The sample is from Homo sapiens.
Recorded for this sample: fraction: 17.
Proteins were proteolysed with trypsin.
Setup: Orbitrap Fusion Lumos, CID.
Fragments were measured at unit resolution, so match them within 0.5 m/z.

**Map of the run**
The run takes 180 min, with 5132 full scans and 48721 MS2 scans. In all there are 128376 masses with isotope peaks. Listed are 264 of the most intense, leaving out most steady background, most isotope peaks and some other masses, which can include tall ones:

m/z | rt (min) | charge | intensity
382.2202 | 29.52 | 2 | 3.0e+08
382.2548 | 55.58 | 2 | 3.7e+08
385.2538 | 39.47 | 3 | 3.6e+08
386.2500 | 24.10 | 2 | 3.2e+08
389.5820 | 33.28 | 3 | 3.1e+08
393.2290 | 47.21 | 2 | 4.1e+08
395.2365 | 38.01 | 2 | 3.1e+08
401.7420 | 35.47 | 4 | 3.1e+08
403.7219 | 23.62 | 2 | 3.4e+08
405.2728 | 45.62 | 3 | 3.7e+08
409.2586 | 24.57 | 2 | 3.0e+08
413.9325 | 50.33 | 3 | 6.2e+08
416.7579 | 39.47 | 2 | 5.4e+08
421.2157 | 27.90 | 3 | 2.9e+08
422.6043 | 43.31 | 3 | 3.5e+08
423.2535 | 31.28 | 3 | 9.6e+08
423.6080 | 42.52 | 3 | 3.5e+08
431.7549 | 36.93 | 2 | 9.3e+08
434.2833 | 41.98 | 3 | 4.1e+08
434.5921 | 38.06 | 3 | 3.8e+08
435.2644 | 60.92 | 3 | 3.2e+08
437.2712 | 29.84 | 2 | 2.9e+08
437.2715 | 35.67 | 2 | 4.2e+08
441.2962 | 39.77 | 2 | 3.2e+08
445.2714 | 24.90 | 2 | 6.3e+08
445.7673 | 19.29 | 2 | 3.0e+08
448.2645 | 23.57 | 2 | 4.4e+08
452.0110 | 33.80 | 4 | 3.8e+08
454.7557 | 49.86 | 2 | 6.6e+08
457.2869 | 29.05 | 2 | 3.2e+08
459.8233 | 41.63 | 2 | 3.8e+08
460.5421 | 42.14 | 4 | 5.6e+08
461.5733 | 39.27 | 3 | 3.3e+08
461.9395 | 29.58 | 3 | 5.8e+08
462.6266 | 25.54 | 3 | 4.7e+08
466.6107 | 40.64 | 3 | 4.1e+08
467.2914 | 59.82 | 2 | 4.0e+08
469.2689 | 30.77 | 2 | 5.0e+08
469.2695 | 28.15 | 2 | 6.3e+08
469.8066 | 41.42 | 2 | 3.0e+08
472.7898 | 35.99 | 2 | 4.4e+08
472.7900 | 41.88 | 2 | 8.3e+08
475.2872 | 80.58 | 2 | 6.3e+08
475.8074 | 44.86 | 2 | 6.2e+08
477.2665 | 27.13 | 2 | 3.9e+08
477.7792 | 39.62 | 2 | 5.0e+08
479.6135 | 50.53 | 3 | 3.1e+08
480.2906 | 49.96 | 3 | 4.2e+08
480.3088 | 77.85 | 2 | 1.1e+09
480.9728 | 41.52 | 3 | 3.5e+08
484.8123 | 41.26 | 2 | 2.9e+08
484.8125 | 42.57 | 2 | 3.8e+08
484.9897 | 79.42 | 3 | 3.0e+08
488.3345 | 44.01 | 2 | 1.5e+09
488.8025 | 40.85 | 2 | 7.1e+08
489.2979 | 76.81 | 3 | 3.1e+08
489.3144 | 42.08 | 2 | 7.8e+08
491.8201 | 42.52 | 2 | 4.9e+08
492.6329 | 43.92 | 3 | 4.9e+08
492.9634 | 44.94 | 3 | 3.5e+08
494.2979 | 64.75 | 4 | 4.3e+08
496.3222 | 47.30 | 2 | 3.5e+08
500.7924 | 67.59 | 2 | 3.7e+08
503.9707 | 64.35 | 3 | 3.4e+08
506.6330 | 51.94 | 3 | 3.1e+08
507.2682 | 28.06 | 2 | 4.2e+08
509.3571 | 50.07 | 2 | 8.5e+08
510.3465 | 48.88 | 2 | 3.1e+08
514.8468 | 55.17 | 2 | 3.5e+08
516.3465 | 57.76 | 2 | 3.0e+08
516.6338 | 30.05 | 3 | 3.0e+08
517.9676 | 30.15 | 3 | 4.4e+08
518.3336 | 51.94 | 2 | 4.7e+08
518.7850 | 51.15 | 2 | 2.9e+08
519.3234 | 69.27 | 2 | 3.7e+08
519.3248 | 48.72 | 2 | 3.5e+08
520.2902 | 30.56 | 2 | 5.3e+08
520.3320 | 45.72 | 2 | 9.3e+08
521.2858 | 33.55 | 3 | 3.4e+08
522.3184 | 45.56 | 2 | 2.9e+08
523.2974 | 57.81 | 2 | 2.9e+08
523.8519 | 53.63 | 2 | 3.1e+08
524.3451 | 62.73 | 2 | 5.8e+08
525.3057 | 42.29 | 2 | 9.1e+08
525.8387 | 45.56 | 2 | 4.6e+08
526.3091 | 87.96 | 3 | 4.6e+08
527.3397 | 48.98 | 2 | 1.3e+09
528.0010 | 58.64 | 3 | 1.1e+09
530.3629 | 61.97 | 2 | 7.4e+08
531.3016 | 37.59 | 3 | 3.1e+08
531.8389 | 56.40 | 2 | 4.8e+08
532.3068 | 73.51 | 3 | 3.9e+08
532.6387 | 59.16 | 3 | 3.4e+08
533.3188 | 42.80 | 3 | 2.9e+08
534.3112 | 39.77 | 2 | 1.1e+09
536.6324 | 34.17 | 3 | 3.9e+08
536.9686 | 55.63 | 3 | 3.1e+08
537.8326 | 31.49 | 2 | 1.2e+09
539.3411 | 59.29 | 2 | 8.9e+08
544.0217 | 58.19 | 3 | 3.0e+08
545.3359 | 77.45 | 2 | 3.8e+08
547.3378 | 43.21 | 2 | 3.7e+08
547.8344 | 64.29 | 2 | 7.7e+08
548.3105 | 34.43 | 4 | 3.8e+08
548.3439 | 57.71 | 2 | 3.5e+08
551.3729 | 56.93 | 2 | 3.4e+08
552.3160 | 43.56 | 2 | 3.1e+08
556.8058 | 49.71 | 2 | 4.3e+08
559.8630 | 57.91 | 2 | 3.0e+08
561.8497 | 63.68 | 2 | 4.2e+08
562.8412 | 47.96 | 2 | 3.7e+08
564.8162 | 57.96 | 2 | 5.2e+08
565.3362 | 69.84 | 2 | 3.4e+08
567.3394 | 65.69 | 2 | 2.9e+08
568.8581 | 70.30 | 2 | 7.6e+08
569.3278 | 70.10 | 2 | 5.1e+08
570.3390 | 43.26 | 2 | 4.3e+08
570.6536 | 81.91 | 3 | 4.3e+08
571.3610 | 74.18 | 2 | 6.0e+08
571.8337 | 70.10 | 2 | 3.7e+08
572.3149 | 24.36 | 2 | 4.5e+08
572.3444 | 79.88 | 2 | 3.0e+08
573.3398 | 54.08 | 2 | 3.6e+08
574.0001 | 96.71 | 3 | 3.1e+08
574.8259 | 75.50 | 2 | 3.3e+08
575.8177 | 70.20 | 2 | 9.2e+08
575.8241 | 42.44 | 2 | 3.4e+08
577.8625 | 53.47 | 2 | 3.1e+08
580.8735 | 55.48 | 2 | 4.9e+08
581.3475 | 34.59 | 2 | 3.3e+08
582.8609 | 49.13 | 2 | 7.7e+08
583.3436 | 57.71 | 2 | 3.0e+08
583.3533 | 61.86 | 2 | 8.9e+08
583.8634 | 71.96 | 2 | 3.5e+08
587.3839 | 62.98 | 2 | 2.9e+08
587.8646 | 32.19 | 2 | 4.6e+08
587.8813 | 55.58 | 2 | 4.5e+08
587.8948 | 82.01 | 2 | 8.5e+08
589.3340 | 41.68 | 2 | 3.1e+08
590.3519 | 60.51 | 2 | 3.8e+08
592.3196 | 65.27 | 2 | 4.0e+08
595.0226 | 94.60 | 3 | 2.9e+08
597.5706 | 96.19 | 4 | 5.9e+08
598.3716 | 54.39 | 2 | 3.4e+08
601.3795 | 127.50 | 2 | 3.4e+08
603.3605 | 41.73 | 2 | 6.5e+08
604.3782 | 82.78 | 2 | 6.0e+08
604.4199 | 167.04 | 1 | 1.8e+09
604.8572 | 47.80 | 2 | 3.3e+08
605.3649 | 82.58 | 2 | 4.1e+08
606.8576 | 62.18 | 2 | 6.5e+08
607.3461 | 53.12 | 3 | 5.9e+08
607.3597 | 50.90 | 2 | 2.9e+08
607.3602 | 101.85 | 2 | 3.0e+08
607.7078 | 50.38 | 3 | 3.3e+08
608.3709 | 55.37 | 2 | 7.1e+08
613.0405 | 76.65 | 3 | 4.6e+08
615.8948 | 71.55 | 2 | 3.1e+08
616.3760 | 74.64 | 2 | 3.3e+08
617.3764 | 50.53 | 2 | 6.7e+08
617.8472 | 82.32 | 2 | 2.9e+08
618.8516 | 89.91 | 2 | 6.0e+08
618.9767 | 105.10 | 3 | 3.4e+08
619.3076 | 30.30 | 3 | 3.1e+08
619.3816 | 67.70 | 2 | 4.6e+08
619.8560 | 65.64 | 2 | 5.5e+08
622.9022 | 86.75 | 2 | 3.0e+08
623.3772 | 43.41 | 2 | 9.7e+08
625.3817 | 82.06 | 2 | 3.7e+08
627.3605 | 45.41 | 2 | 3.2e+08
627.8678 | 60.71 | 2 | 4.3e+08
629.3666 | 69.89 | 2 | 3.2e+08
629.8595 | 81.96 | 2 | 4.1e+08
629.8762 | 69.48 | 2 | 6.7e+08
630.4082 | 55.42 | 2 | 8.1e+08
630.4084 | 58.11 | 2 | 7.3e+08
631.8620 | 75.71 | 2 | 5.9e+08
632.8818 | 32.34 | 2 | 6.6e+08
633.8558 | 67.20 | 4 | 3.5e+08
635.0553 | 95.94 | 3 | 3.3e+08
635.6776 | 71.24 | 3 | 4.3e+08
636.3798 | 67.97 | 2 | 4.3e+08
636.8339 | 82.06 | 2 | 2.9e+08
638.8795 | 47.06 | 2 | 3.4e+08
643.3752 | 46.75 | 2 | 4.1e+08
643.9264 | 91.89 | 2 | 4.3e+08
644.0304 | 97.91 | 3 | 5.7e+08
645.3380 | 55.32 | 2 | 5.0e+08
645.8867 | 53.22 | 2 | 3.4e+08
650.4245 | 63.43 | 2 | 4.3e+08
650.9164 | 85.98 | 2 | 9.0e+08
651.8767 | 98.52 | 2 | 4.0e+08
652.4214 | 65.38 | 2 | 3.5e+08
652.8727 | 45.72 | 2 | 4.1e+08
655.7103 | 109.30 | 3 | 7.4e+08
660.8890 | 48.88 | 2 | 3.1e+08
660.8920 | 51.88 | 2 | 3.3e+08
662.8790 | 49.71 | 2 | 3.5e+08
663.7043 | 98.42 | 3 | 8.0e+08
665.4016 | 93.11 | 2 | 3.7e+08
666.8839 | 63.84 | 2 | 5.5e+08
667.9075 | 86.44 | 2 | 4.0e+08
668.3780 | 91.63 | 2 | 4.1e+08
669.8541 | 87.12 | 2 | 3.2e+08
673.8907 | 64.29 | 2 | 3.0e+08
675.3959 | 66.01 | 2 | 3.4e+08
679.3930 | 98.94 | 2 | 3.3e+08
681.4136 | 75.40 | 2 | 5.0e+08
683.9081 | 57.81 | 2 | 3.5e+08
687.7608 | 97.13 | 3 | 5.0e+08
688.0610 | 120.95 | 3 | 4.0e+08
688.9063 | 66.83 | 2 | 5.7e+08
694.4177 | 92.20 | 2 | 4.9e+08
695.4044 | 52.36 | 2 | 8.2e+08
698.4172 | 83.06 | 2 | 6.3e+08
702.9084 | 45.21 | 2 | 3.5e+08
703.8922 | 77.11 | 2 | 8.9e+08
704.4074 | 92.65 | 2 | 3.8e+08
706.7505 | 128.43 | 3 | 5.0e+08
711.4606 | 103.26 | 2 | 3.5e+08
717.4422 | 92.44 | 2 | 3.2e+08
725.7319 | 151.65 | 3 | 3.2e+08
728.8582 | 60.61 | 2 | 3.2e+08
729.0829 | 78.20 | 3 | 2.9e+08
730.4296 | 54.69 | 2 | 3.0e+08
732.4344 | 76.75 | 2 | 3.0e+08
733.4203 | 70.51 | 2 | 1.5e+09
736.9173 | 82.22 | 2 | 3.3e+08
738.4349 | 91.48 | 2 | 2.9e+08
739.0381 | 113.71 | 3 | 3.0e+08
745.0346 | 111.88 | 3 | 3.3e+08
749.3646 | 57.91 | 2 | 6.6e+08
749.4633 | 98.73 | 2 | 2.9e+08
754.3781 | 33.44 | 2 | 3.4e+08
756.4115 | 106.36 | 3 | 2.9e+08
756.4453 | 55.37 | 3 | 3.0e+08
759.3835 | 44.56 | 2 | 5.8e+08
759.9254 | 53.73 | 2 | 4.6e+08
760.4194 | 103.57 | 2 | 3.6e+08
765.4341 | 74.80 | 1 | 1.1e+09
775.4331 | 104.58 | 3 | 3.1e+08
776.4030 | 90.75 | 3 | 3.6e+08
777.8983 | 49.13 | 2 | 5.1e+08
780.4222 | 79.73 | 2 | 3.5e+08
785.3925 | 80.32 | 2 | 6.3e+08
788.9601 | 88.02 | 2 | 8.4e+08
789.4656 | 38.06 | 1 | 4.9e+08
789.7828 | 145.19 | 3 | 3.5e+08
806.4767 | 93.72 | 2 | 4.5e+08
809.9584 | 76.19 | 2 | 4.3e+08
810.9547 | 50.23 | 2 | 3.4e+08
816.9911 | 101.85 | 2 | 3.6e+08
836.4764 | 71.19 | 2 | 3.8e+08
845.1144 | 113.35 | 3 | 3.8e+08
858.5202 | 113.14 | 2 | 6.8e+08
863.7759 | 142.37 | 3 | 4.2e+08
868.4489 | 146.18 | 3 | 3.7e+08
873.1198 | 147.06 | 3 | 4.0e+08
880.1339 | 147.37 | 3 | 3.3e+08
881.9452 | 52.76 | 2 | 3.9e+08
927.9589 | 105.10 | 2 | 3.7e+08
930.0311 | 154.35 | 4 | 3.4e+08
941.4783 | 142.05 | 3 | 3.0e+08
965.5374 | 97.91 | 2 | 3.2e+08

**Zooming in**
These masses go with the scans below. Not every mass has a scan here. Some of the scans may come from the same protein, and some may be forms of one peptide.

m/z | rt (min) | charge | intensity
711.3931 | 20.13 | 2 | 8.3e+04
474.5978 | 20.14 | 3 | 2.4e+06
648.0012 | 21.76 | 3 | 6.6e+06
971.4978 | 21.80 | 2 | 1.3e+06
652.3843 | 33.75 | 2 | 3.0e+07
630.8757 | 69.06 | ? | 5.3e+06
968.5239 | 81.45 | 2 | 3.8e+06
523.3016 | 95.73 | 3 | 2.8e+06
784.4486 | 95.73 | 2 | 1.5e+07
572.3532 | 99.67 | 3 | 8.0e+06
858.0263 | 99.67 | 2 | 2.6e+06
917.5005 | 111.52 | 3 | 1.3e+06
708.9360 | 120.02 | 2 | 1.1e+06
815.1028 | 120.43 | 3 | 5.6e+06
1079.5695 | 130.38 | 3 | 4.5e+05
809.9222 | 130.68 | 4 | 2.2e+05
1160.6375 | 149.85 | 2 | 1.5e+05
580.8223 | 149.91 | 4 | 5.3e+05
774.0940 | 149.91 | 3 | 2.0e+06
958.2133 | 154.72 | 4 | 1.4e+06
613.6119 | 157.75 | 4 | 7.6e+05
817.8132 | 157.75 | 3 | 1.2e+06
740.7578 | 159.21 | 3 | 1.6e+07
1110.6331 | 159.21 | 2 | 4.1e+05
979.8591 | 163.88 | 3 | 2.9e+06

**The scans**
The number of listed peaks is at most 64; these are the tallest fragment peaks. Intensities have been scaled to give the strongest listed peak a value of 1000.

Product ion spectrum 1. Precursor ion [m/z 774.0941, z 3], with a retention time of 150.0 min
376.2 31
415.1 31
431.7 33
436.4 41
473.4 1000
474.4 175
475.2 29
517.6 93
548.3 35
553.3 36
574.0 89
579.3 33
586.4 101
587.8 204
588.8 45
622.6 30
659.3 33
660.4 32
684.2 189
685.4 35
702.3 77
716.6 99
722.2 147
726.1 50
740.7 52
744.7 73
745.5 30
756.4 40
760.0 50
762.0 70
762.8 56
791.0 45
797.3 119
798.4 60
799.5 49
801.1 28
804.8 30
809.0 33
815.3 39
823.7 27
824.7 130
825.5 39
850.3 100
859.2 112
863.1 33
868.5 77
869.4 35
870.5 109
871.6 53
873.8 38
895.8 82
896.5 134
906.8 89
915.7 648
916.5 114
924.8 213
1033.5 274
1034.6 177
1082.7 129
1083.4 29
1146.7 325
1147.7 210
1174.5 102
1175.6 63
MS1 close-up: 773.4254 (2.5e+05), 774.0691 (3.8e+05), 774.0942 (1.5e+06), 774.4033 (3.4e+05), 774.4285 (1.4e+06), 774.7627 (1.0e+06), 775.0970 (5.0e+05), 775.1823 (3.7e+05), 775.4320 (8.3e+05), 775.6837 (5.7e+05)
Identified fragments: 376.2 (y1 +K[TMT6plex]), 473.4 (y2 +P), 586.4 (y3 +L), 1174.5 (y9), 587.8 (y9++), 870.5 (b6), 1033.5 (b7 +Y), 1146.7 (b8 +L), 574.0 (b8++), 824.7 (b13++), 924.8 (b15++ +SL), 859.2 (b14-H2O++), 915.7 (b15-H2O++), 474.4 (y2 iso1), 871.6 (b6 iso1), 1034.6 (b7 iso1), 1147.7 (b8 iso1), 1175.6 (y9 iso1)
Best match: [TMT6plex]-LDDLLAYLPSDDSSLPK[TMT6plex]
Probability correct: 0.90
Other possibilities: none
Source protein: Conserved oligomeric Golgi complex subunit 1 (COG1, Q8WTW3)

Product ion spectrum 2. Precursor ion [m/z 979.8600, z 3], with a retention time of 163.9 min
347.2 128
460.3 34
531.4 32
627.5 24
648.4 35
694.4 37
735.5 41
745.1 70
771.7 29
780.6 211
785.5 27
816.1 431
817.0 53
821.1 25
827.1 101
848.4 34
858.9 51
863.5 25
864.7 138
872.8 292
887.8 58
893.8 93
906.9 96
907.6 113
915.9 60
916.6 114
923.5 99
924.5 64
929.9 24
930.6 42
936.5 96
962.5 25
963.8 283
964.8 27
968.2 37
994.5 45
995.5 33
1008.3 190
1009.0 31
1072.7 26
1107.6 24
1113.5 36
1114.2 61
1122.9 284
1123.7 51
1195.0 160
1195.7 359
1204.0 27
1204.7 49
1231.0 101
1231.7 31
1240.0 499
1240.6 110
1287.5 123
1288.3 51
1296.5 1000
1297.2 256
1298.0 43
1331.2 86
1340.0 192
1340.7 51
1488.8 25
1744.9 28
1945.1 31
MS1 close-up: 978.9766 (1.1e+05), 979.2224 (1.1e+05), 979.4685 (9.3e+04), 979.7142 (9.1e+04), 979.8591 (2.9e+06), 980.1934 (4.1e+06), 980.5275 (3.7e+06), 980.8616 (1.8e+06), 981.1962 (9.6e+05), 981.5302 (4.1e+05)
Identified fragments: 347.2 (y3 +SQL), 460.3 (y4 +L), 531.4 (y5 +A), 694.4 (y6 +Y), 923.5 (y8 +QT), 994.5 (y9 +A), 1107.6 (y10 +I), 627.5 (b4), 785.5 (b6 +GT), 1488.8 (b13), 745.1 (b13++), 780.6 (b14++ +A), 816.1 (b15++ +A), 872.8 (b16++ +L), 915.9 (b17++ +S), 1008.3 (b19++ +IA), 1122.9 (b21++ +QT), 1240.0 (b23++ +YA), 1296.5 (b24++ +L), 1340.0 (b25++ +S), 863.5 (b16-H2O++), 906.9 (b17-H2O++), 963.8 (b18-H2O++), 1231.0 (b23-H2O++), 1287.5 (b24-H2O++), 1195.0 (b22-H2O++ or y11), 1331.2 (b25-H2O++ or b25-NH3++), 924.5 (y8 iso1), 995.5 (y9 iso1)
Best match: [TMT6plex]-VVAQGTGSTTDLEAALSIAQTYALSQL
Probability correct: 0.90
Other possibilities: none
Source protein: Alanine--tRNA ligase, mitochondrial (AARS2, Q5JTZ9)

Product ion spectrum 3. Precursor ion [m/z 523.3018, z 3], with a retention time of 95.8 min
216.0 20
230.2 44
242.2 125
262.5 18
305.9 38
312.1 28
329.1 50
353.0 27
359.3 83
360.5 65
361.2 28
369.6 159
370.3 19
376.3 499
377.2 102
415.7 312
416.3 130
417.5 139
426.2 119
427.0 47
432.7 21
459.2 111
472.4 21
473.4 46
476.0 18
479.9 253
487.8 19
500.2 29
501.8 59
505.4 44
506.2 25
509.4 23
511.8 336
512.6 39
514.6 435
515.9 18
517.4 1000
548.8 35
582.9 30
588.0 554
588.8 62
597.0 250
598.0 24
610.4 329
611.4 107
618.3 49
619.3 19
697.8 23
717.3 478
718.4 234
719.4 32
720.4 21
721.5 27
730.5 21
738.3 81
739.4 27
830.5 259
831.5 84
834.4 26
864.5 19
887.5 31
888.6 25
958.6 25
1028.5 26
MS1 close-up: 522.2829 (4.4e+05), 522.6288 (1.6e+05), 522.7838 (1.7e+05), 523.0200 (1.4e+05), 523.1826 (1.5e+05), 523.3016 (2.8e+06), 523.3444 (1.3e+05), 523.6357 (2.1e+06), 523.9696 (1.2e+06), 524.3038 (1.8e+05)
Identified fragments: 376.3 (y1 +K[TMT6plex]), 610.4 (y3 +SF), 738.3 (y4 +Q), 369.6 (y4++), 426.2 (y5++ +L), 618.3 (b3 +[TMT6plex]-DC[Carbamidomethyl]L), 717.3 (b4 +V), 359.3 (b4++), 830.5 (b5 +L), 415.7 (b5++), 958.6 (b6 +Q), 479.9 (b6++), 597.0 (b8++ +SF), 1028.5 (b7-NH3), 514.6 (b7-H2O++), 588.0 (b8-H2O++), 517.4 (prec-H2O+++), 377.2 (y1 iso1), 611.4 (y3 iso1), 619.3 (b3 iso1), 718.4 (b4 iso1), 739.4 (y4 iso1), 831.5 (b5 iso1)
Best match: [TMT6plex]-DC[Carbamidomethyl]LVLQSFK[TMT6plex]
Probability correct: 0.99
Other possibilities: none
Source protein: Putative PIP5K1A and PSMD4-like protein (PIPSL, A2A3N6) (or a close relative)

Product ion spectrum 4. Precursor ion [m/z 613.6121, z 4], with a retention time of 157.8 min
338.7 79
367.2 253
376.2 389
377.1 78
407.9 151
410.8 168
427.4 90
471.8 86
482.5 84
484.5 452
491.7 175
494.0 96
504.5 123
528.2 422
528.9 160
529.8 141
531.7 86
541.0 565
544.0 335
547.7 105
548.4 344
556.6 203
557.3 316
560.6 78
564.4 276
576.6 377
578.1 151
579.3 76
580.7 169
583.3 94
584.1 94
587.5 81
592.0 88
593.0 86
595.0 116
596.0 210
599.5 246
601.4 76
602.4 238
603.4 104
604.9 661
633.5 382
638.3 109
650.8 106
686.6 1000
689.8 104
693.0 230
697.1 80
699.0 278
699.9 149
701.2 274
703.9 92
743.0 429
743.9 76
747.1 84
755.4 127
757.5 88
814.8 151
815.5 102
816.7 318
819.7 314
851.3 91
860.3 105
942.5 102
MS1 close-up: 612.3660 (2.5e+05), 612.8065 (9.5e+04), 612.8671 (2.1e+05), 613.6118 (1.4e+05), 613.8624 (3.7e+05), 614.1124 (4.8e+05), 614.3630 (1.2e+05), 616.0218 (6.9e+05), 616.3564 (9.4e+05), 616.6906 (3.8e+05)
Identified fragments: 376.2 (y1 +K[TMT6plex]), 484.5 (y4++ +FSK[TMT6plex]), 633.5 (y7++ +NAI), 699.0 (y8++ +M), 755.4 (y9++ +L), 819.7 (y10++ +Q), 602.4 (b3 +[TMT6plex]-EDQ), 701.2 (b4 +V), 942.5 (b6 +IQ), 528.2 (b7++ +L), 650.8 (b9++ +MN), 686.6 (b10++ +A), 743.0 (b11++ +I), 816.7 (b12++ +F), 377.1 (y1 iso1), 603.4 (b3 iso1)
Best match: [TMT6plex]-EDQVIQLMNAIFSK[TMT6plex]K[TMT6plex]
Probability correct: 0.99
Other possibilities: none
Source protein: Dolichyl-diphosphooligosaccharide--protein glycosyltransferase subunit 2 (RPN2, P04844)

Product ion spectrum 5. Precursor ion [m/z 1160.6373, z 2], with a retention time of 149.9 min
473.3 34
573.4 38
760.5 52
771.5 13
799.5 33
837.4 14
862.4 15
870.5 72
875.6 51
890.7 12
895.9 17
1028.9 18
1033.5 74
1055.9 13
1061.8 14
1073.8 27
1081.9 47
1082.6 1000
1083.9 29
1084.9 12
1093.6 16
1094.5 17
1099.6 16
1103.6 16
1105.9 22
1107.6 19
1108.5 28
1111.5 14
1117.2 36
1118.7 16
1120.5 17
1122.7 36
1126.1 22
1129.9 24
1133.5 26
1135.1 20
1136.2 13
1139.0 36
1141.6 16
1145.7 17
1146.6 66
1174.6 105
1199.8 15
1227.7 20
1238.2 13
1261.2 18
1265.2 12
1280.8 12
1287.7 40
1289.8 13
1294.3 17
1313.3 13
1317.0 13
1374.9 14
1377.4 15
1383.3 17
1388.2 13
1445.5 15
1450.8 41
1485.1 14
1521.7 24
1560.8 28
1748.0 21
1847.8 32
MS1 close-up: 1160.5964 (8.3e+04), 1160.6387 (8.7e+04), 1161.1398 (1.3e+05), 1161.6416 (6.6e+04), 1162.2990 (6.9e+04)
The same neutral mass as scan 1, at another charge and at about the same time. The peaks in common include that scan's b6, b7, b8, y2 and y9.
Identified fragments: 473.3 (y2 +PK[TMT6plex]), 760.5 (y5 +SSL), 875.6 (y6 +D), 1174.6 (y9 +PSD), 1287.7 (y10 +L), 1450.8 (y11 +Y), 1521.7 (y12 +A), 1748.0 (y14 +LL), 573.4 (b3 +[TMT6plex]-LDD), 799.5 (b5 +LL), 870.5 (b6 +A), 1033.5 (b7 +Y), 1146.6 (b8 +L), 1560.8 (b12)
Best match: [TMT6plex]-LDDLLAYLPSDDSSLPK[TMT6plex]
Probability correct: 0.99
Other possibilities: none
Source protein: Conserved oligomeric Golgi complex subunit 1 (COG1, Q8WTW3)

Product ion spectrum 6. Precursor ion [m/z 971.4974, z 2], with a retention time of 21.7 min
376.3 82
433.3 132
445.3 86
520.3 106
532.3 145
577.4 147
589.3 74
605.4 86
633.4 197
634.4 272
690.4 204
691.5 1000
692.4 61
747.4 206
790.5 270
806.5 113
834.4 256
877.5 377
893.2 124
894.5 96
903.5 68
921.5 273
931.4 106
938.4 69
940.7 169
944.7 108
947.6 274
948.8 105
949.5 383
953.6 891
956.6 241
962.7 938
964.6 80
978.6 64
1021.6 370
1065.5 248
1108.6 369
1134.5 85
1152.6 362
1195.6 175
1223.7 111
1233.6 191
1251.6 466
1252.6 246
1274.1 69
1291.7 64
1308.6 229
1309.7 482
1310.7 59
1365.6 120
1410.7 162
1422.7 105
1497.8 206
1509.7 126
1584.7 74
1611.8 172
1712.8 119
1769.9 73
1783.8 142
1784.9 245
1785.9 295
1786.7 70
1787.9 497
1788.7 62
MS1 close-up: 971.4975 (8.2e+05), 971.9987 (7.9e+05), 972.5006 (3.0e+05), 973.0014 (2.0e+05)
Identified fragments: 376.3 (y1 +K[TMT6plex]), 433.3 (y2 +G), 520.3 (y3 +S), 577.4 (y4 +G), 634.4 (y5 +G), 691.5 (y6 +G), 790.5 (y7 +V), 877.5 (y8 +S), 964.6 (y9 +S), 1021.6 (y10 +G), 1108.6 (y11 +S), 1195.6 (y12 +S), 1252.6 (y13 +G), 1309.7 (y14 +G), 1410.7 (y15 +T), 1497.8 (y16 +S), 1611.8 (y17 +N), 445.3 (b2 +[TMT6plex]-TN), 532.3 (b3 +S), 633.4 (b4 +T), 690.4 (b5 +G), 747.4 (b6 +G), 834.4 (b7 +S), 921.5 (b8 +S), 978.6 (b9 +G), 1065.5 (b10 +S), 1152.6 (b11 +S), 1251.6 (b12 +V), 1308.6 (b13 +G), 1365.6 (b14 +G), 1422.7 (b15 +G), 1509.7 (b16 +S), 947.6 (y9-NH3), 589.3 (y12-H2O++), 903.5 (b8-H2O), 1134.5 (b11-H2O), 1233.6 (b12-H2O), 605.4 (a4), 806.5 (a7 or y17++), 962.7 (prec-H2O++), 692.4 (y6 iso1), 948.8 (y9-NH3 iso1), 1310.7 (y14 iso1)
Best match: [TMT6plex]-TNSTGGSSGSSVGGGSGK[TMT6plex]
Probability correct: 0.99
Other possibilities: none
Source protein: ELKS/Rab6-interacting/CAST family member 1 (ERC1, Q8IUD2)

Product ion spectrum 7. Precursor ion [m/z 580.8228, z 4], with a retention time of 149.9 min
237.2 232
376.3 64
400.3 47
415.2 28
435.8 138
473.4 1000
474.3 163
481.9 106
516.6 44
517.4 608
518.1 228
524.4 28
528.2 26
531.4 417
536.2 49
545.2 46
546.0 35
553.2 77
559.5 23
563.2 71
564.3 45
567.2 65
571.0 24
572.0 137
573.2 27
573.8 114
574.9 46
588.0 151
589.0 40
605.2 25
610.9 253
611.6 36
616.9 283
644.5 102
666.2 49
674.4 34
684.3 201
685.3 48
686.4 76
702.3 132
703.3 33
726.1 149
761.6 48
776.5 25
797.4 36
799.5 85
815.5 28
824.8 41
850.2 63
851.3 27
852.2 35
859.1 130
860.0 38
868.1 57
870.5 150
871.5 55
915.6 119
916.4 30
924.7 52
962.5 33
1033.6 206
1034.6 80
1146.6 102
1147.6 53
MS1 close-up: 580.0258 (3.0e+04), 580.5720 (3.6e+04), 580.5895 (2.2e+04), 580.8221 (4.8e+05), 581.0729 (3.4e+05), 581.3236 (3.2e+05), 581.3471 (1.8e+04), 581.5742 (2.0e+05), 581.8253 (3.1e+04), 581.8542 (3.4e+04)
The same neutral mass as scan 1, in a different charge state and at about the same time. Shared peaks include that scan's b6, b7, b8, b8++, y1, y2 and y9++.
Identified fragments: 376.3 (y1 +K[TMT6plex]), 473.4 (y2 +P), 237.2 (y2++), 588.0 (y9++), 644.5 (y10++ +L), 726.1 (y11++ +Y), 761.6 (y12++ +A), 686.4 (b4), 799.5 (b5 +L), 870.5 (b6 +A), 435.8 (b6++), 1033.6 (b7 +Y), 517.4 (b7++), 1146.6 (b8 +L), 573.8 (b8++), 868.1 (b14++), 859.1 (b14-H2O++), 915.6 (b15-H2O++), 545.2 (a3), 474.3 (y2 iso1), 871.5 (b6 iso1), 1034.6 (b7 iso1), 1147.6 (b8 iso1)
Best match: [TMT6plex]-LDDLLAYLPSDDSSLPK[TMT6plex]
Probability correct: 0.99
Other possibilities: none
Source protein: Conserved oligomeric Golgi complex subunit 1 (COG1, Q8WTW3)

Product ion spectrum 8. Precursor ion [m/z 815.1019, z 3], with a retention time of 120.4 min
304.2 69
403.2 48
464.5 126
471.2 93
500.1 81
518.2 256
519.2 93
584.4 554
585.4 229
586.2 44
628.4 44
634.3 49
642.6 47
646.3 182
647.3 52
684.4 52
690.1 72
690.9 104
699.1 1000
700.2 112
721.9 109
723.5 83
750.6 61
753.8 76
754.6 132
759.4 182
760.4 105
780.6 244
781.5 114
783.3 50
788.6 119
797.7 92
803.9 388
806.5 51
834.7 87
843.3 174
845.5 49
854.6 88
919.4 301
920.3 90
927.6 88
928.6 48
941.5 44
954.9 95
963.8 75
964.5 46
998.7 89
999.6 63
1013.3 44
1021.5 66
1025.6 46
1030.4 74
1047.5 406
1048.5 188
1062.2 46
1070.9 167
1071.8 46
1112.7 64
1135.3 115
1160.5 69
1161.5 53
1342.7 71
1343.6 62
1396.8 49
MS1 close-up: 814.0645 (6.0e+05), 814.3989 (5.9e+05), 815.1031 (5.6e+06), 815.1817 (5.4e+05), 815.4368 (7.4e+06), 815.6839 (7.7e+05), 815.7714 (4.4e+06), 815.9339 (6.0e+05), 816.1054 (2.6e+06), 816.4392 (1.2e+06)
Identified fragments: 304.2 (y2 +ER), 403.2 (y3 +V), 518.2 (y4 +D), 646.3 (y5 +Q), 759.4 (y6 +L), 919.4 (y7 +C[Carbamidomethyl]), 1047.5 (y8 +Q), 1160.5 (y9 +I), 723.5 (y12++ +NGN), 471.2 (b3 +[TMT6plex]-AVA), 584.4 (b4 +I), 780.6 (b6 +PV), 927.6 (b7 +F), 464.5 (b7++), 998.7 (b8 +A), 1112.7 (b9 +N), 642.6 (b11++ +GN), 1396.8 (b12 +I), 699.1 (b12++), 843.3 (b14++ +QC[Carbamidomethyl]), 1070.9 (b18++), 1135.3 (b19++ +E), 628.4 (y5-H2O), 1030.4 (y8-NH3), 690.1 (b12-H2O++), 519.2 (y4 iso1), 647.3 (y5 iso1), 760.4 (y6 iso1), 781.5 (b6 iso1), 920.3 (y7 iso1), 928.6 (b7 iso1), 999.6 (b8 iso1), 1048.5 (y8 iso1), 1161.5 (y9 iso1)
Best match: [TMT6plex]-AVAIPVFANGNIQC[Carbamidomethyl]LQDVER
Probability correct: 0.99
Other possibilities: none
Source protein: tRNA-dihydrouridine(16/17) synthase [NAD(P)(+)]-like (DUS1L, Q6P1R4)

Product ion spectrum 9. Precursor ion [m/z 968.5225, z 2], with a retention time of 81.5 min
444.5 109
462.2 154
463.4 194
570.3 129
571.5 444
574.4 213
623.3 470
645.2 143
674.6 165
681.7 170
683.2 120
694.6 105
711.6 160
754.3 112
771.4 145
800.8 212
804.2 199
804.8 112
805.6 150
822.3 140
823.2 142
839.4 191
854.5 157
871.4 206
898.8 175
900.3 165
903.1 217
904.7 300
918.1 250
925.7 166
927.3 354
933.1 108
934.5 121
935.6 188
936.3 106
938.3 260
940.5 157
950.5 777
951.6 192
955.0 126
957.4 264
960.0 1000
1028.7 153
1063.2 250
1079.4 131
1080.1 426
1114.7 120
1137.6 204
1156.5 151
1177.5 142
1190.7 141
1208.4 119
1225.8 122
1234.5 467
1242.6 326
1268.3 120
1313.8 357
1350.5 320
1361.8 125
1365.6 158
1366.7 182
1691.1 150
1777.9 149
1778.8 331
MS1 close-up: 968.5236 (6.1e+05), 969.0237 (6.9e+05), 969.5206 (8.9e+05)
Identified fragments: 463.4 (y2 +SK[TMT6plex]), 623.3 (y3 +C[Carbamidomethyl]), 694.6 (y4 +A), 822.3 (y5 +Q), 935.6 (y6 +L), 1177.5 (y8 +NQ), 1234.5 (y9 +G), 1365.6 (y10 +M), 571.5 (b3 +[TMT6plex]-LEV), 1114.7 (b8), 1242.6 (b9 +Q), 1313.8 (b10 +A)
Best match: [TMT6plex]-LEVMGNQLQAC[Carbamidomethyl]SK[TMT6plex]
Probability correct: 0.99
Other possibilities: none
Source protein: Sarcolemmal membrane-associated protein (SLMAP, Q14BN4)

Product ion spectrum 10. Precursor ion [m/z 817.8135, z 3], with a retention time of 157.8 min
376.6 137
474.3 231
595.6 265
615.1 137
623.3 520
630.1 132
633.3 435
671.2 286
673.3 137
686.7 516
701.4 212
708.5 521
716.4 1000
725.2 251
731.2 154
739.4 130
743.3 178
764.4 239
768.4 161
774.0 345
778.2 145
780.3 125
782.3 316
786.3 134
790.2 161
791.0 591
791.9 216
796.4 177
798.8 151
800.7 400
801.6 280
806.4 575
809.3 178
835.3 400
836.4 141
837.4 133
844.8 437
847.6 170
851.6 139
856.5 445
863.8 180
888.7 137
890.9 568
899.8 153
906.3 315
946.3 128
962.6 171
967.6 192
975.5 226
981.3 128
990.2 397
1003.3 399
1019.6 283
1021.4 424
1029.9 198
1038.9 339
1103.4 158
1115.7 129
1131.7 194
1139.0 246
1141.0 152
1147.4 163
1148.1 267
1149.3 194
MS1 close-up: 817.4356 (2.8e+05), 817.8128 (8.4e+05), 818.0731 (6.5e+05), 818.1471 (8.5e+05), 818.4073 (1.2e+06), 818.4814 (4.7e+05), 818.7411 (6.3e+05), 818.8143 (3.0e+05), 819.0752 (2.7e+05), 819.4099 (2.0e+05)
Same neutral mass as scan 4, in a different charge state and at about the same time. The peaks in common include that scan's b4, b10++, b11++ and y7++.
Identified fragments: 967.6 (y4), 633.3 (y7++ +NAI), 474.3 (b2 +[TMT6plex]-ED), 701.4 (b4 +QV), 686.7 (b10++), 743.3 (b11++ +I), 1038.9 (b14++ +FSK[TMT6plex]), 796.4 (b5-H2O)
Best match: [TMT6plex]-EDQVIQLMNAIFSK[TMT6plex]K[TMT6plex]
Probability correct: 0.90
Other possibilities: none
Source protein: Dolichyl-diphosphooligosaccharide--protein glycosyltransferase subunit 2 (RPN2, P04844)

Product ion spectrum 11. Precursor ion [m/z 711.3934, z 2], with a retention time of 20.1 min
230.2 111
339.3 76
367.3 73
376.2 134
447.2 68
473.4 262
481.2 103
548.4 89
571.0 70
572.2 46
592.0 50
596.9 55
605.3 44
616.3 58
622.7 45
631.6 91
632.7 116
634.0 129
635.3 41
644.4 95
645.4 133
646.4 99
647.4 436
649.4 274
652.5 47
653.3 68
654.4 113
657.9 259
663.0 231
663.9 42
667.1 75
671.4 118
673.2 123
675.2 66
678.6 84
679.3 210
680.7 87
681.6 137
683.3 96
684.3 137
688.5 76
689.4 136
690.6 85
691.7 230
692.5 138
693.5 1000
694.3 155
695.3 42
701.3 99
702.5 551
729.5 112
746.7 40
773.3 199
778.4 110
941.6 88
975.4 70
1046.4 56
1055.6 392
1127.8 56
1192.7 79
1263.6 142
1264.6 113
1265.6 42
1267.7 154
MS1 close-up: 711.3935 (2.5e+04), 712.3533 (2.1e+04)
Identified fragments: 376.2 (y1 +K[TMT6plex]), 447.2 (y2 +A), 548.4 (y3 +T), 649.4 (y4 +T), 778.4 (y5 +E), 941.6 (y6 +Y), 1055.6 (y7 +N), 367.3 (b1 +[TMT6plex]-H), 481.2 (b2 +N), 644.4 (b3 +Y), 773.3 (b4 +E), 975.4 (b6 +TT), 1046.4 (b7 +A), 339.3 (a1), 616.3 (a3), 702.5 (prec-H2O++)
Best match: [TMT6plex]-HNYETTAK[TMT6plex]
Probability correct: 0.99
Other possibilities: none
Source protein: Sarcolemmal membrane-associated protein (SLMAP, Q14BN4)

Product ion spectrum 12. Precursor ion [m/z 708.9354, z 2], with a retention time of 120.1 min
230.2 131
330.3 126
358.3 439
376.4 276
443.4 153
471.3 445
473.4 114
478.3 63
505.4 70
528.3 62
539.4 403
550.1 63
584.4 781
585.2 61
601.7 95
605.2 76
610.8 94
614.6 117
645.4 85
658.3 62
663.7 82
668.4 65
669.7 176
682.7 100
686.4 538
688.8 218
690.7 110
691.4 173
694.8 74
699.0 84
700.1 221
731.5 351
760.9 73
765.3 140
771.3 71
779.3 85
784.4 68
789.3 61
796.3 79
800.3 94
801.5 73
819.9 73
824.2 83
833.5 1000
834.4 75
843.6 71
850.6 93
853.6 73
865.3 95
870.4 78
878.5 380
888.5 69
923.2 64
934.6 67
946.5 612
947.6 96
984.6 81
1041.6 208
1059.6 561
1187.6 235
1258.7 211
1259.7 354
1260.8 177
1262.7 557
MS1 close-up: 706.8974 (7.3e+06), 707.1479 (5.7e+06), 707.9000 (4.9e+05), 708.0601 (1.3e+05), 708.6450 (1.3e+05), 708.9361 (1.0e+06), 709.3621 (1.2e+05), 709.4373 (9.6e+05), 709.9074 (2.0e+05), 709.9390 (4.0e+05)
Identified fragments: 376.4 (y1 +K[TMT6plex]), 539.4 (y2 +Y), 686.4 (y3 +F), 833.5 (y4 +F), 946.5 (y5 +L), 1059.6 (y6 +L), 358.3 (b1 +[TMT6plex]-Q), 471.3 (b2 +L), 584.4 (b3 +L), 731.5 (b4 +F), 878.5 (b5 +F), 1041.6 (b6 +Y), 668.4 (y3-H2O), 330.3 (a1), 443.4 (a2), 700.1 (prec-H2O++), 834.4 (y4 iso1), 947.6 (y5 iso1)
Best match: [TMT6plex]-QLLFFYK[TMT6plex]
Probability correct: 0.99
Other possibilities: none
Source protein: Ubiquitin-protein ligase E3C (UBE3C, Q15386)

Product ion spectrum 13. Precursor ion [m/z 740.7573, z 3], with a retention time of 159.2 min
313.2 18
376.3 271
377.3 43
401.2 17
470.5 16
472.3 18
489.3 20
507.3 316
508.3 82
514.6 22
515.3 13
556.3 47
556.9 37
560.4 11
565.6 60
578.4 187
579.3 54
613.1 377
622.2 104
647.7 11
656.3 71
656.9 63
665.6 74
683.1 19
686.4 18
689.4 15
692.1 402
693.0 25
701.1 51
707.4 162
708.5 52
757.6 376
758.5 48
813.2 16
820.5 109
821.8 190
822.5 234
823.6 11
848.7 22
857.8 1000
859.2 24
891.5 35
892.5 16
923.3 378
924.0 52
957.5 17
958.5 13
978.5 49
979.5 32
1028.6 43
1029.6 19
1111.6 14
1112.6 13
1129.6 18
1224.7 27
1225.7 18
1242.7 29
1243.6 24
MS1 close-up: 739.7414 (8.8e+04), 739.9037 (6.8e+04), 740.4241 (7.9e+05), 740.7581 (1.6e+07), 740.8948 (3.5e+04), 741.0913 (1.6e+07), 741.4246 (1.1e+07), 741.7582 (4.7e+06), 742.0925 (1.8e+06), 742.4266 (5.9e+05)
Identified fragments: 376.3 (y1 +K[TMT6plex]), 507.3 (y2 +M), 578.4 (y3 +A), 707.4 (y4 +E), 820.5 (y5 +I), 891.5 (y6 +A), 978.5 (y7 +S), 957.5 (b7), 1028.6 (b8 +A), 1129.6 (b9 +T), 1242.7 (b10 +I), 622.2 (b10++), 665.6 (b11++ +S), 701.1 (b12++ +A), 757.6 (b13++ +I), 821.8 (b14++ +E), 857.8 (b15++ +A), 923.3 (b16++ +M), 489.3 (y2-H2O), 556.3 (b9-H2O++), 1224.7 (b10-H2O), 613.1 (b10-H2O++), 692.1 (b12-H2O++), 377.3 (y1 iso1), 508.3 (y2 iso1), 579.3 (y3 iso1), 708.5 (y4 iso1), 892.5 (y6 iso1), 958.5 (b7 iso1), 979.5 (y7 iso1), 1029.6 (b8 iso1), 1225.7 (b10-H2O iso1), 1243.6 (b10 iso1)
Best match: [TMT6plex]-LLAEETAATISAIEAMK[TMT6plex]
Probability correct: 0.99
Other possibilities: none
Source protein: Myosin phosphatase Rho-interacting protein (MPRIP, Q6WCQ1)

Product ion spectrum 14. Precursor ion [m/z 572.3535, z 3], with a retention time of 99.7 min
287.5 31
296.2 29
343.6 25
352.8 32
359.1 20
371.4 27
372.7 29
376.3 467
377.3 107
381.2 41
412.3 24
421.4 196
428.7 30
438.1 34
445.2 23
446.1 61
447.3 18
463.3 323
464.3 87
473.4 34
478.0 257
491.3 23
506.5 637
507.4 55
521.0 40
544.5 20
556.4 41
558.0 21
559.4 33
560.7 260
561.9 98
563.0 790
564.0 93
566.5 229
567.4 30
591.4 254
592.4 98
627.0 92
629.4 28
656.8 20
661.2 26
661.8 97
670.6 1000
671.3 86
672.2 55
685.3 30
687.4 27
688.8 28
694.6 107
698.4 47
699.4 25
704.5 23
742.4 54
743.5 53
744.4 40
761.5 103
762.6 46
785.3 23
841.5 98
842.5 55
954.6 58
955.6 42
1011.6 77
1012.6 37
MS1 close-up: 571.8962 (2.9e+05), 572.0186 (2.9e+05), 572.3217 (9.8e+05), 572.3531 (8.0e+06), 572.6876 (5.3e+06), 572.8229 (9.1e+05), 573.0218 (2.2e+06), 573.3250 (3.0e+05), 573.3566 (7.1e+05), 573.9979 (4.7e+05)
Identified fragments: 376.3 (y1 +K[TMT6plex]), 463.3 (y2 +S), 591.4 (y3 +Q), 704.5 (y4 +L), 761.5 (y5 +G), 629.4 (b4), 742.4 (b5 +I), 841.5 (b6 +V), 421.4 (b6++), 954.6 (b7 +L), 478.0 (b7++), 1011.6 (b8 +G), 506.5 (b8++), 563.0 (b9++ +L), 627.0 (b10++ +Q), 670.6 (b11++ +S), 687.4 (y4-NH3), 566.5 (prec-H2O+++), 377.3 (y1 iso1), 464.3 (y2 iso1), 592.4 (y3 iso1), 762.6 (y5 iso1), 842.5 (b6 iso1), 1012.6 (b8 iso1)
Best match: [TMT6plex]-NADVIVLGLQSK[TMT6plex]
Probability correct: 0.99
Other possibilities: none
Source protein: Actin filament-associated protein 1-like 2 (AFAP1L2, Q8N4X5)

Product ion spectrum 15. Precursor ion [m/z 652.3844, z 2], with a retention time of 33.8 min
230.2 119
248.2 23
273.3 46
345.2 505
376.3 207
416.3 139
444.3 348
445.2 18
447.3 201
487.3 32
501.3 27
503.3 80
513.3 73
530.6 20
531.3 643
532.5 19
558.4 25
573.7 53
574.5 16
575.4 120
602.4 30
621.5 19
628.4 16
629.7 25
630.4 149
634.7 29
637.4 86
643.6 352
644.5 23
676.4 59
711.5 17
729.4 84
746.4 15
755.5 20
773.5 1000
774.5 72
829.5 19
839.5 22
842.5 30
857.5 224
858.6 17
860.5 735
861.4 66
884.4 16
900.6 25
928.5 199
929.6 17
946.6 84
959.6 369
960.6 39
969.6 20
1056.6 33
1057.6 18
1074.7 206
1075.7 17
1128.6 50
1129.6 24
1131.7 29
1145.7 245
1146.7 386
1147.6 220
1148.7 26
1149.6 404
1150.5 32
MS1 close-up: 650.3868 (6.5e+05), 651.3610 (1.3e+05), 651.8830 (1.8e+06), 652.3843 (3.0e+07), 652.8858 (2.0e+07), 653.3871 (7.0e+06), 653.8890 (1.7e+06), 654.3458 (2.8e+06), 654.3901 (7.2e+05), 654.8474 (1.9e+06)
Identified fragments: 376.3 (y1 +K[TMT6plex]), 447.3 (y2 +A), 575.4 (y3 +Q), 676.4 (y4 +T), 773.5 (y5 +P), 860.5 (y6 +S), 959.6 (y7 +V), 345.2 (b1 +[TMT6plex]-D), 444.3 (b2 +V), 531.3 (b3 +S), 628.4 (b4 +P), 729.4 (b5 +T), 857.5 (b6 +Q), 928.5 (b7 +A), 558.4 (y3-NH3), 755.5 (y5-H2O), 842.5 (y6-H2O), 513.3 (b3-H2O), 711.5 (b5-H2O), 839.5 (b6-H2O), 416.3 (a2), 503.3 (a3), 643.6 (prec-H2O++), 445.2 (b2 iso1), 774.5 (y5 iso1), 858.6 (b6 iso1), 861.4 (y6 iso1), 929.6 (b7 iso1), 960.6 (y7 iso1)
Best match: [TMT6plex]-DVSPTQAK[TMT6plex]
Probability correct: 0.99
Other possibilities: none
Source protein: Conserved oligomeric Golgi complex subunit 1 (COG1, Q8WTW3)

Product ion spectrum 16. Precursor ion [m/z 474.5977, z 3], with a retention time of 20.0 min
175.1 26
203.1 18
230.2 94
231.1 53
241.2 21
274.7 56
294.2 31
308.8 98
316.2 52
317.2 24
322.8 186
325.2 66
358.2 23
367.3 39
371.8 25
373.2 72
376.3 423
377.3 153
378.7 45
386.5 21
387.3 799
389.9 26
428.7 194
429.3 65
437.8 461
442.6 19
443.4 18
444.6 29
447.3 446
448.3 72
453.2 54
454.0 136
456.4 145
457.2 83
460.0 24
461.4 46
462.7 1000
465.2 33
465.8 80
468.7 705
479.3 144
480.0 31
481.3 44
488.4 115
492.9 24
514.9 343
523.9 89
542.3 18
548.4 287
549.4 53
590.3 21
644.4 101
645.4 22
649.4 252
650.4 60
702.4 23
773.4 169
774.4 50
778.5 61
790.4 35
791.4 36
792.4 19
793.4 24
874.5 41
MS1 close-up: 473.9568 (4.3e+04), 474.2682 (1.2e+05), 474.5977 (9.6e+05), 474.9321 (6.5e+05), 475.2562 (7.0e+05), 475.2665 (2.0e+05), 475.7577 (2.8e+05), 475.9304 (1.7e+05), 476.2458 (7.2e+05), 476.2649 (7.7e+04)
The same neutral mass as scan 11, in a different charge state and at about the same time. The peaks in common include scan 11's b2, b3, b4, y1, y2, y3, y4 and y5.
Identified fragments: 376.3 (y1 +K[TMT6plex]), 447.3 (y2 +A), 548.4 (y3 +T), 274.7 (y3++), 649.4 (y4 +T), 325.2 (y4++), 778.5 (y5 +E), 389.9 (y5++), 367.3 (b1 +[TMT6plex]-H), 481.3 (b2 +N), 241.2 (b2++), 644.4 (b3 +Y), 322.8 (b3++), 773.4 (b4 +E), 387.3 (b4++), 874.5 (b5 +T), 437.8 (b5++), 488.4 (b6++ +T), 523.9 (b7++ +A), 358.2 (y1-H2O), 428.7 (b5-H2O++), 479.3 (b6-H2O++), 514.9 (b7-H2O++), 453.2 (a2), 468.7 (prec-H2O+++), 377.3 (y1 iso1), 448.3 (y2 iso1), 549.4 (y3 iso1), 645.4 (b3 iso1), 650.4 (y4 iso1), 774.4 (b4 iso1)
Best match: [TMT6plex]-HNYETTAK[TMT6plex]
Probability correct: 0.99
Other possibilities: none
Source protein: Sarcolemmal membrane-associated protein (SLMAP, Q14BN4)

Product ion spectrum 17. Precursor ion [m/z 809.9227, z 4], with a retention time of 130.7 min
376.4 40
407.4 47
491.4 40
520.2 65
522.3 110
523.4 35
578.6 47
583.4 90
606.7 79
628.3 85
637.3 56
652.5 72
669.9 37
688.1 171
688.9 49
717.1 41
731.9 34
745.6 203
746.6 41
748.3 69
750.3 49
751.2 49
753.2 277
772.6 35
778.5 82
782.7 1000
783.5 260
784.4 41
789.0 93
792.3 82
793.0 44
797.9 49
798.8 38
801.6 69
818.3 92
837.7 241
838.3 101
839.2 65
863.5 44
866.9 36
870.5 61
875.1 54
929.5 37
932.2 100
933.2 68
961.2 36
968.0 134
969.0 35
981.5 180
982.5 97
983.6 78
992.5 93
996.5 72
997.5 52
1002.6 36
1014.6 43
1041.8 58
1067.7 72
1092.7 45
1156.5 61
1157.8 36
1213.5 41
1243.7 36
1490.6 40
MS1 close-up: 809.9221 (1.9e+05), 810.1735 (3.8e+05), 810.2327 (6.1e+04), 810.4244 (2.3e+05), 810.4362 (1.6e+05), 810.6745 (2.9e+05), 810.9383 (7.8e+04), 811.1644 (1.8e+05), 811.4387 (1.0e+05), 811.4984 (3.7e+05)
Identified fragments: 407.4 (y7++), 981.5 (y9 +PA), 491.4 (y9++), 669.9 (y10++ +K[TMT6plex]), 782.7 (y12++ +PQ), 522.3 (y12+++), 818.3 (y13++ +A), 583.4 (y14+++ +L), 932.2 (y15++ +D), 968.0 (y16++ +A), 996.5 (b6), 1156.5 (b7 +C[Carbamidomethyl]), 688.1 (b9++ +FA), 745.6 (b10++ +D), 837.7 (b12++ +LA), 982.5 (y9 iso1), 997.5 (b6 iso1)
Best match: [TMT6plex]-FLVEDYC[Carbamidomethyl]FADLAPQK[TMT6plex]PAPPLDTDR
Probability correct: 0.90
Other possibilities: none
Source protein: DNA polymerase delta subunit 2 (POLD2, P49005)

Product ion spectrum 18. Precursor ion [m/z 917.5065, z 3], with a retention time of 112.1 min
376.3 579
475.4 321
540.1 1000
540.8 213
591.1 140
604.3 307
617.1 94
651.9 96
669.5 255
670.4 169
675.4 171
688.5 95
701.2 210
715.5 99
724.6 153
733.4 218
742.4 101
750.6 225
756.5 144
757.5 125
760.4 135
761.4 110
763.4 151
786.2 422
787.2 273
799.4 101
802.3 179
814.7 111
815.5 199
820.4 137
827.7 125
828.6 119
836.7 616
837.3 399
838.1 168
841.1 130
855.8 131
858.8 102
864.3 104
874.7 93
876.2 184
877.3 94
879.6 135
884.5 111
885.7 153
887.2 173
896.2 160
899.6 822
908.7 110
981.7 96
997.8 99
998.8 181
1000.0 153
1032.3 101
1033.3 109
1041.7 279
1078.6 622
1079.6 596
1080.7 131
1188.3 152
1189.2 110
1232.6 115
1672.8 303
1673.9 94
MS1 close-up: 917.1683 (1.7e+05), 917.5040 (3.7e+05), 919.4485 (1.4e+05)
Identified fragments: 376.3 (y1 +K[TMT6plex]), 475.4 (y2 +V), 669.5 (y4 +PP), 756.5 (y5 +S), 884.5 (y7 +GA), 981.7 (y8 +P), 1078.6 (y9 +P), 540.1 (y9++), 675.4 (y12++ +VAT), 760.4 (y14++ +AV), 701.2 (b11++), 750.6 (b12++ +V), 786.2 (b13++ +A), 836.7 (b14++ +T), 997.8 (b18++), 876.2 (b15-H2O++), 827.7 (y6 or b14-H2O++)
Best match: [TMT6plex]-ISFPPSC[Carbamidomethyl]PDAVVATPPGASPPVK[TMT6plex] isolated at M+1
Probability correct: 0.99
Other possibilities: none
Source protein: Actin filament-associated protein 1-like 2 (AFAP1L2, Q8N4X5)

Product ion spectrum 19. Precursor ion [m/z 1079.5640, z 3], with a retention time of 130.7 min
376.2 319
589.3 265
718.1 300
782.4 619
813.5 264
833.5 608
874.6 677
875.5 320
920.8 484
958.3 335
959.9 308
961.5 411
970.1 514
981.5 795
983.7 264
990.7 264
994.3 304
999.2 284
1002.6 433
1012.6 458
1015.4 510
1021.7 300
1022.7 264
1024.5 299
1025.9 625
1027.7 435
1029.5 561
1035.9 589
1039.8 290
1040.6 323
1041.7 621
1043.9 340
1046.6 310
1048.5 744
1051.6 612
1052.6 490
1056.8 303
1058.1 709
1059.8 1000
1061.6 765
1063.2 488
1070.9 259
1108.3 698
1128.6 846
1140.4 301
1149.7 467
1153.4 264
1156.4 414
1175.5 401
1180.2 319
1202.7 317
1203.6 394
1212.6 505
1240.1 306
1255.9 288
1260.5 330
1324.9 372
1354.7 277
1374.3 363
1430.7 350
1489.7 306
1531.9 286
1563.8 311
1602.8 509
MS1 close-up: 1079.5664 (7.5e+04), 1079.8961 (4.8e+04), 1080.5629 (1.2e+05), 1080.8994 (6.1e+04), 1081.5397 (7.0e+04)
The same neutral mass as scan 17, at another charge and at about the same time. Shared peaks include scan 17's b7, y9 and y12++.
Identified fragments: 813.5 (y7), 981.5 (y9 +PA), 1563.8 (y12 +PQK[TMT6plex]), 782.4 (y12++), 874.6 (y14++ +LA), 1202.7 (y19++), 1260.5 (y20++ +D), 1324.9 (y21++ +E), 1374.3 (y22++ +V), 1430.7 (y23++ +L), 589.3 (b3 +[TMT6plex]-FLV), 833.5 (b5 +ED), 1156.4 (b7 +YC[Carbamidomethyl]), 1489.7 (b10 +FAD), 1602.8 (b11 +L), 1128.6 (b15++), 1212.6 (b17++ +PA), 1531.9 (b23++)
Best match: [TMT6plex]-FLVEDYC[Carbamidomethyl]FADLAPQK[TMT6plex]PAPPLDTDR
Probability correct: 0.99
Other possibilities: none
Source protein: DNA polymerase delta subunit 2 (POLD2, P49005)

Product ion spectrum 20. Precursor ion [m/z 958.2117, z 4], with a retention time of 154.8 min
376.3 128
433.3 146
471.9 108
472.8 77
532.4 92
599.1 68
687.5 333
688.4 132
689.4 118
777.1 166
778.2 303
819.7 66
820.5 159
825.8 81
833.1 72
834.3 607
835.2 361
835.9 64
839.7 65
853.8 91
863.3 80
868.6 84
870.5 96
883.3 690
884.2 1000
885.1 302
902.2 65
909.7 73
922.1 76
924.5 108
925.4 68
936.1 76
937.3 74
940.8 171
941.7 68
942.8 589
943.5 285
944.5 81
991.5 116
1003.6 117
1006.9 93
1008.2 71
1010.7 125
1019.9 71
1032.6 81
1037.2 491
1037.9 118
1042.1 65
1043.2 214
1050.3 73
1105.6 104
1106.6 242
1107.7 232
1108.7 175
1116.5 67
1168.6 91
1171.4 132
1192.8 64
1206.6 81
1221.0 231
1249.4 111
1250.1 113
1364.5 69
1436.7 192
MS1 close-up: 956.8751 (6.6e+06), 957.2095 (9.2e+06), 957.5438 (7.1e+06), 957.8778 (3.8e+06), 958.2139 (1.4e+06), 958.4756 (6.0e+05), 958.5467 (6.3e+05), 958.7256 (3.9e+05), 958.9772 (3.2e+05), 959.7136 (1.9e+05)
Identified fragments: 1221.0 (y8), 942.8 (y14++), 532.4 (b9++), 909.7 (b16++), 1037.9 (b18++ +EQ), 376.3 (y1 or a3), 1006.9 (y15++ or y6)
Best match: [Acetyl]-METEELSSNQEDAVIVEQPEVIPLTEDQEEK[TMT6plex]
Probability correct: 0.60
Other possibilities: anything else (0.40)
Source protein: ADP-ribose glycohydrolase MACROD2 (MACROD2, A1Z1Q3), if the peptide is right

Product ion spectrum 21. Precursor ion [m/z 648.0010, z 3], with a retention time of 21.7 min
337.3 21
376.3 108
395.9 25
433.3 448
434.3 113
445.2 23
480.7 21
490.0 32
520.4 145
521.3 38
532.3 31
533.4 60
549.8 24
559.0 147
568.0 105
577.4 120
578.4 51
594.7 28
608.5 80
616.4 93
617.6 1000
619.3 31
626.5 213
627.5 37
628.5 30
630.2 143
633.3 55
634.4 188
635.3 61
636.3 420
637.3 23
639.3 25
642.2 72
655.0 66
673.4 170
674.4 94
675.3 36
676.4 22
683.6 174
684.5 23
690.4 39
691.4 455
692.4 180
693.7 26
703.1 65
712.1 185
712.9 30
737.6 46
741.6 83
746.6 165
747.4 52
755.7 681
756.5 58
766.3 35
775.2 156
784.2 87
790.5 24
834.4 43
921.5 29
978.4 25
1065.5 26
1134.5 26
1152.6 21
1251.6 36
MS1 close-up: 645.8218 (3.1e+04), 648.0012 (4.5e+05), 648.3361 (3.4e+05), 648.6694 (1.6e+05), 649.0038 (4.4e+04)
Same neutral mass as scan 6, at another charge and at about the same time. The peaks in common include scan 6's b12, y1, y2, y3, y4, y5, y6 and y7.
Identified fragments: 376.3 (y1 +K[TMT6plex]), 433.3 (y2 +G), 520.4 (y3 +S), 577.4 (y4 +G), 634.4 (y5 +G), 691.4 (y6 +G), 790.5 (y7 +V), 395.9 (y7++), 445.2 (b2 +[TMT6plex]-TN), 532.3 (b3 +S), 633.3 (b4 +T), 690.4 (b5 +G), 834.4 (b7 +GS), 921.5 (b8 +S), 978.4 (b9 +G), 1065.5 (b10 +S), 533.4 (b10++), 1152.6 (b11 +S), 1251.6 (b12 +V), 626.5 (b12++), 655.0 (b13++ +G), 683.6 (b14++ +G), 712.1 (b15++ +G), 755.7 (b16++ +S), 784.2 (b17++ +G), 1134.5 (b11-H2O), 568.0 (b11-H2O++), 746.6 (b16-H2O++), 775.2 (b17-H2O++), 616.4 (y5-H2O or b4-NH3), 673.4 (y6-H2O or b5-NH3), 434.3 (y2 iso1), 521.3 (y3 iso1), 578.4 (y4 iso1), 635.3 (y5 iso1), 692.4 (y6 iso1)
Best match: [TMT6plex]-TNSTGGSSGSSVGGGSGK[TMT6plex]
Probability correct: 0.99
Other possibilities: none
Source protein: ELKS/Rab6-interacting/CAST family member 1 (ERC1, Q8IUD2)

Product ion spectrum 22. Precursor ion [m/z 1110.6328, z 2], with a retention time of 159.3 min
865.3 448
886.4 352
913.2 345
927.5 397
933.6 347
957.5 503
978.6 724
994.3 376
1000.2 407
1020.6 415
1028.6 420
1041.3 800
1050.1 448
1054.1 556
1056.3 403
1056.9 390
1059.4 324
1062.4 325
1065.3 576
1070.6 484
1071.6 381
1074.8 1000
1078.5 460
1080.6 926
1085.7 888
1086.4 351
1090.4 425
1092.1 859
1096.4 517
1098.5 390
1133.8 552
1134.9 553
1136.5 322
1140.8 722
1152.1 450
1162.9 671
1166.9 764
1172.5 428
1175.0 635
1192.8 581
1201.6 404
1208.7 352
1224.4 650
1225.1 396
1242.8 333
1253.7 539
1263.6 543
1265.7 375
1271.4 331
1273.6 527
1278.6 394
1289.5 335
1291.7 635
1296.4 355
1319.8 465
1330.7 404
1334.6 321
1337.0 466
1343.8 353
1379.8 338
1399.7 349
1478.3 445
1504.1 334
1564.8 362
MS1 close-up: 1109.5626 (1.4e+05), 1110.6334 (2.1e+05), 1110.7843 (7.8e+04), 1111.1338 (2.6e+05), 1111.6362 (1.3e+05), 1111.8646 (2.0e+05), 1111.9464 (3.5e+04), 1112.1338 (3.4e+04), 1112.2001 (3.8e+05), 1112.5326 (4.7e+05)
The same neutral mass as scan 13, in a different charge state and at about the same time. Recurring here: that scan's b7, b8, b10 and y7.
Identified fragments: 978.6 (y7), 1192.8 (y9 +TI), 1263.6 (y10 +A), 1334.6 (y11 +A), 1564.8 (y13 +ET), 886.4 (b6), 957.5 (b7 +A), 1028.6 (b8 +A), 1242.8 (b10 +TI)
Best match: [TMT6plex]-LLAEETAATISAIEAMK[TMT6plex]
Probability correct: 0.90
Other possibilities: none
Source protein: Myosin phosphatase Rho-interacting protein (MPRIP, Q6WCQ1)

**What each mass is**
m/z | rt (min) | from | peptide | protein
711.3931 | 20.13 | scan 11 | [TMT6plex]-HNYETTAK[TMT6plex] | SLMAP
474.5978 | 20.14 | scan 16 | [TMT6plex]-HNYETTAK[TMT6plex] | SLMAP
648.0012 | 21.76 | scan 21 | [TMT6plex]-TNSTGGSSGSSVGGGSGK[TMT6plex] | ERC1
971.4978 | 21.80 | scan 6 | [TMT6plex]-TNSTGGSSGSSVGGGSGK[TMT6plex] | ERC1
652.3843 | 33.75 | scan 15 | [TMT6plex]-DVSPTQAK[TMT6plex] | COG1
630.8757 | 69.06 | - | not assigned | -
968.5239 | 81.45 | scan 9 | [TMT6plex]-LEVMGNQLQAC[Carbamidomethyl]SK[TMT6plex] | SLMAP
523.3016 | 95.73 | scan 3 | [TMT6plex]-DC[Carbamidomethyl]LVLQSFK[TMT6plex] | PIPSL (or a close relative)
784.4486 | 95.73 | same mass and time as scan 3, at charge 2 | [TMT6plex]-DC[Carbamidomethyl]LVLQSFK[TMT6plex] | PIPSL (or a close relative)
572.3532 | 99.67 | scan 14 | [TMT6plex]-NADVIVLGLQSK[TMT6plex] | AFAP1L2
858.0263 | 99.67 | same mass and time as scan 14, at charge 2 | [TMT6plex]-NADVIVLGLQSK[TMT6plex] | AFAP1L2
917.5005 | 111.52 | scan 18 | [TMT6plex]-ISFPPSC[Carbamidomethyl]PDAVVATPPGASPPVK[TMT6plex] isolated at M+1 | AFAP1L2
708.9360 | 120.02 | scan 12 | [TMT6plex]-QLLFFYK[TMT6plex] | UBE3C
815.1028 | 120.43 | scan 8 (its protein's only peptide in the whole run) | [TMT6plex]-AVAIPVFANGNIQC[Carbamidomethyl]LQDVER | DUS1L (rests on one peptide)
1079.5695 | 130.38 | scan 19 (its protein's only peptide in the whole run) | [TMT6plex]-FLVEDYC[Carbamidomethyl]FADLAPQK[TMT6plex]PAPPLDTDR | POLD2 (rests on one peptide)
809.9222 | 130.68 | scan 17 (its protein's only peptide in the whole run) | [TMT6plex]-FLVEDYC[Carbamidomethyl]FADLAPQK[TMT6plex]PAPPLDTDR | POLD2 (rests on one peptide)
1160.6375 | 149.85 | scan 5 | [TMT6plex]-LDDLLAYLPSDDSSLPK[TMT6plex] | COG1
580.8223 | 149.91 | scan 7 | [TMT6plex]-LDDLLAYLPSDDSSLPK[TMT6plex] | COG1
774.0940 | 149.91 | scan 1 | [TMT6plex]-LDDLLAYLPSDDSSLPK[TMT6plex] | COG1
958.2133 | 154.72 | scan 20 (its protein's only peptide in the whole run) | [Acetyl]-METEELSSNQEDAVIVEQPEVIPLTEDQEEK[TMT6plex] (uncertain) | MACROD2, if the peptide is right (rests on one peptide)
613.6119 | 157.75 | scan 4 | [TMT6plex]-EDQVIQLMNAIFSK[TMT6plex]K[TMT6plex] | RPN2
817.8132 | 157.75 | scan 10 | [TMT6plex]-EDQVIQLMNAIFSK[TMT6plex]K[TMT6plex] | RPN2
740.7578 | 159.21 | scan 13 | [TMT6plex]-LLAEETAATISAIEAMK[TMT6plex] | MPRIP
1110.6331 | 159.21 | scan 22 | [TMT6plex]-LLAEETAATISAIEAMK[TMT6plex] | MPRIP
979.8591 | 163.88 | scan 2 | [TMT6plex]-VVAQGTGSTTDLEAALSIAQTYALSQL | AARS2

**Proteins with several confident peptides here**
- Scans 1, 5, 7 and 15: 2 peptides of Conserved oligomeric Golgi complex subunit 1 (COG1, Q8WTW3). These scans cover residues 529-553 of its 980 residues.
- Scans 9, 11 and 16: 2 peptides of Sarcolemmal membrane-associated protein (SLMAP, Q14BN4). These scans cover residues 217-229 and 248-255 of its 828 residues.
- Scans 14 and 18: 2 peptides of Actin filament-associated protein 1-like 2 (AFAP1L2, Q8N4X5). These scans cover residues 245-256 and 622-644 of its 818 residues.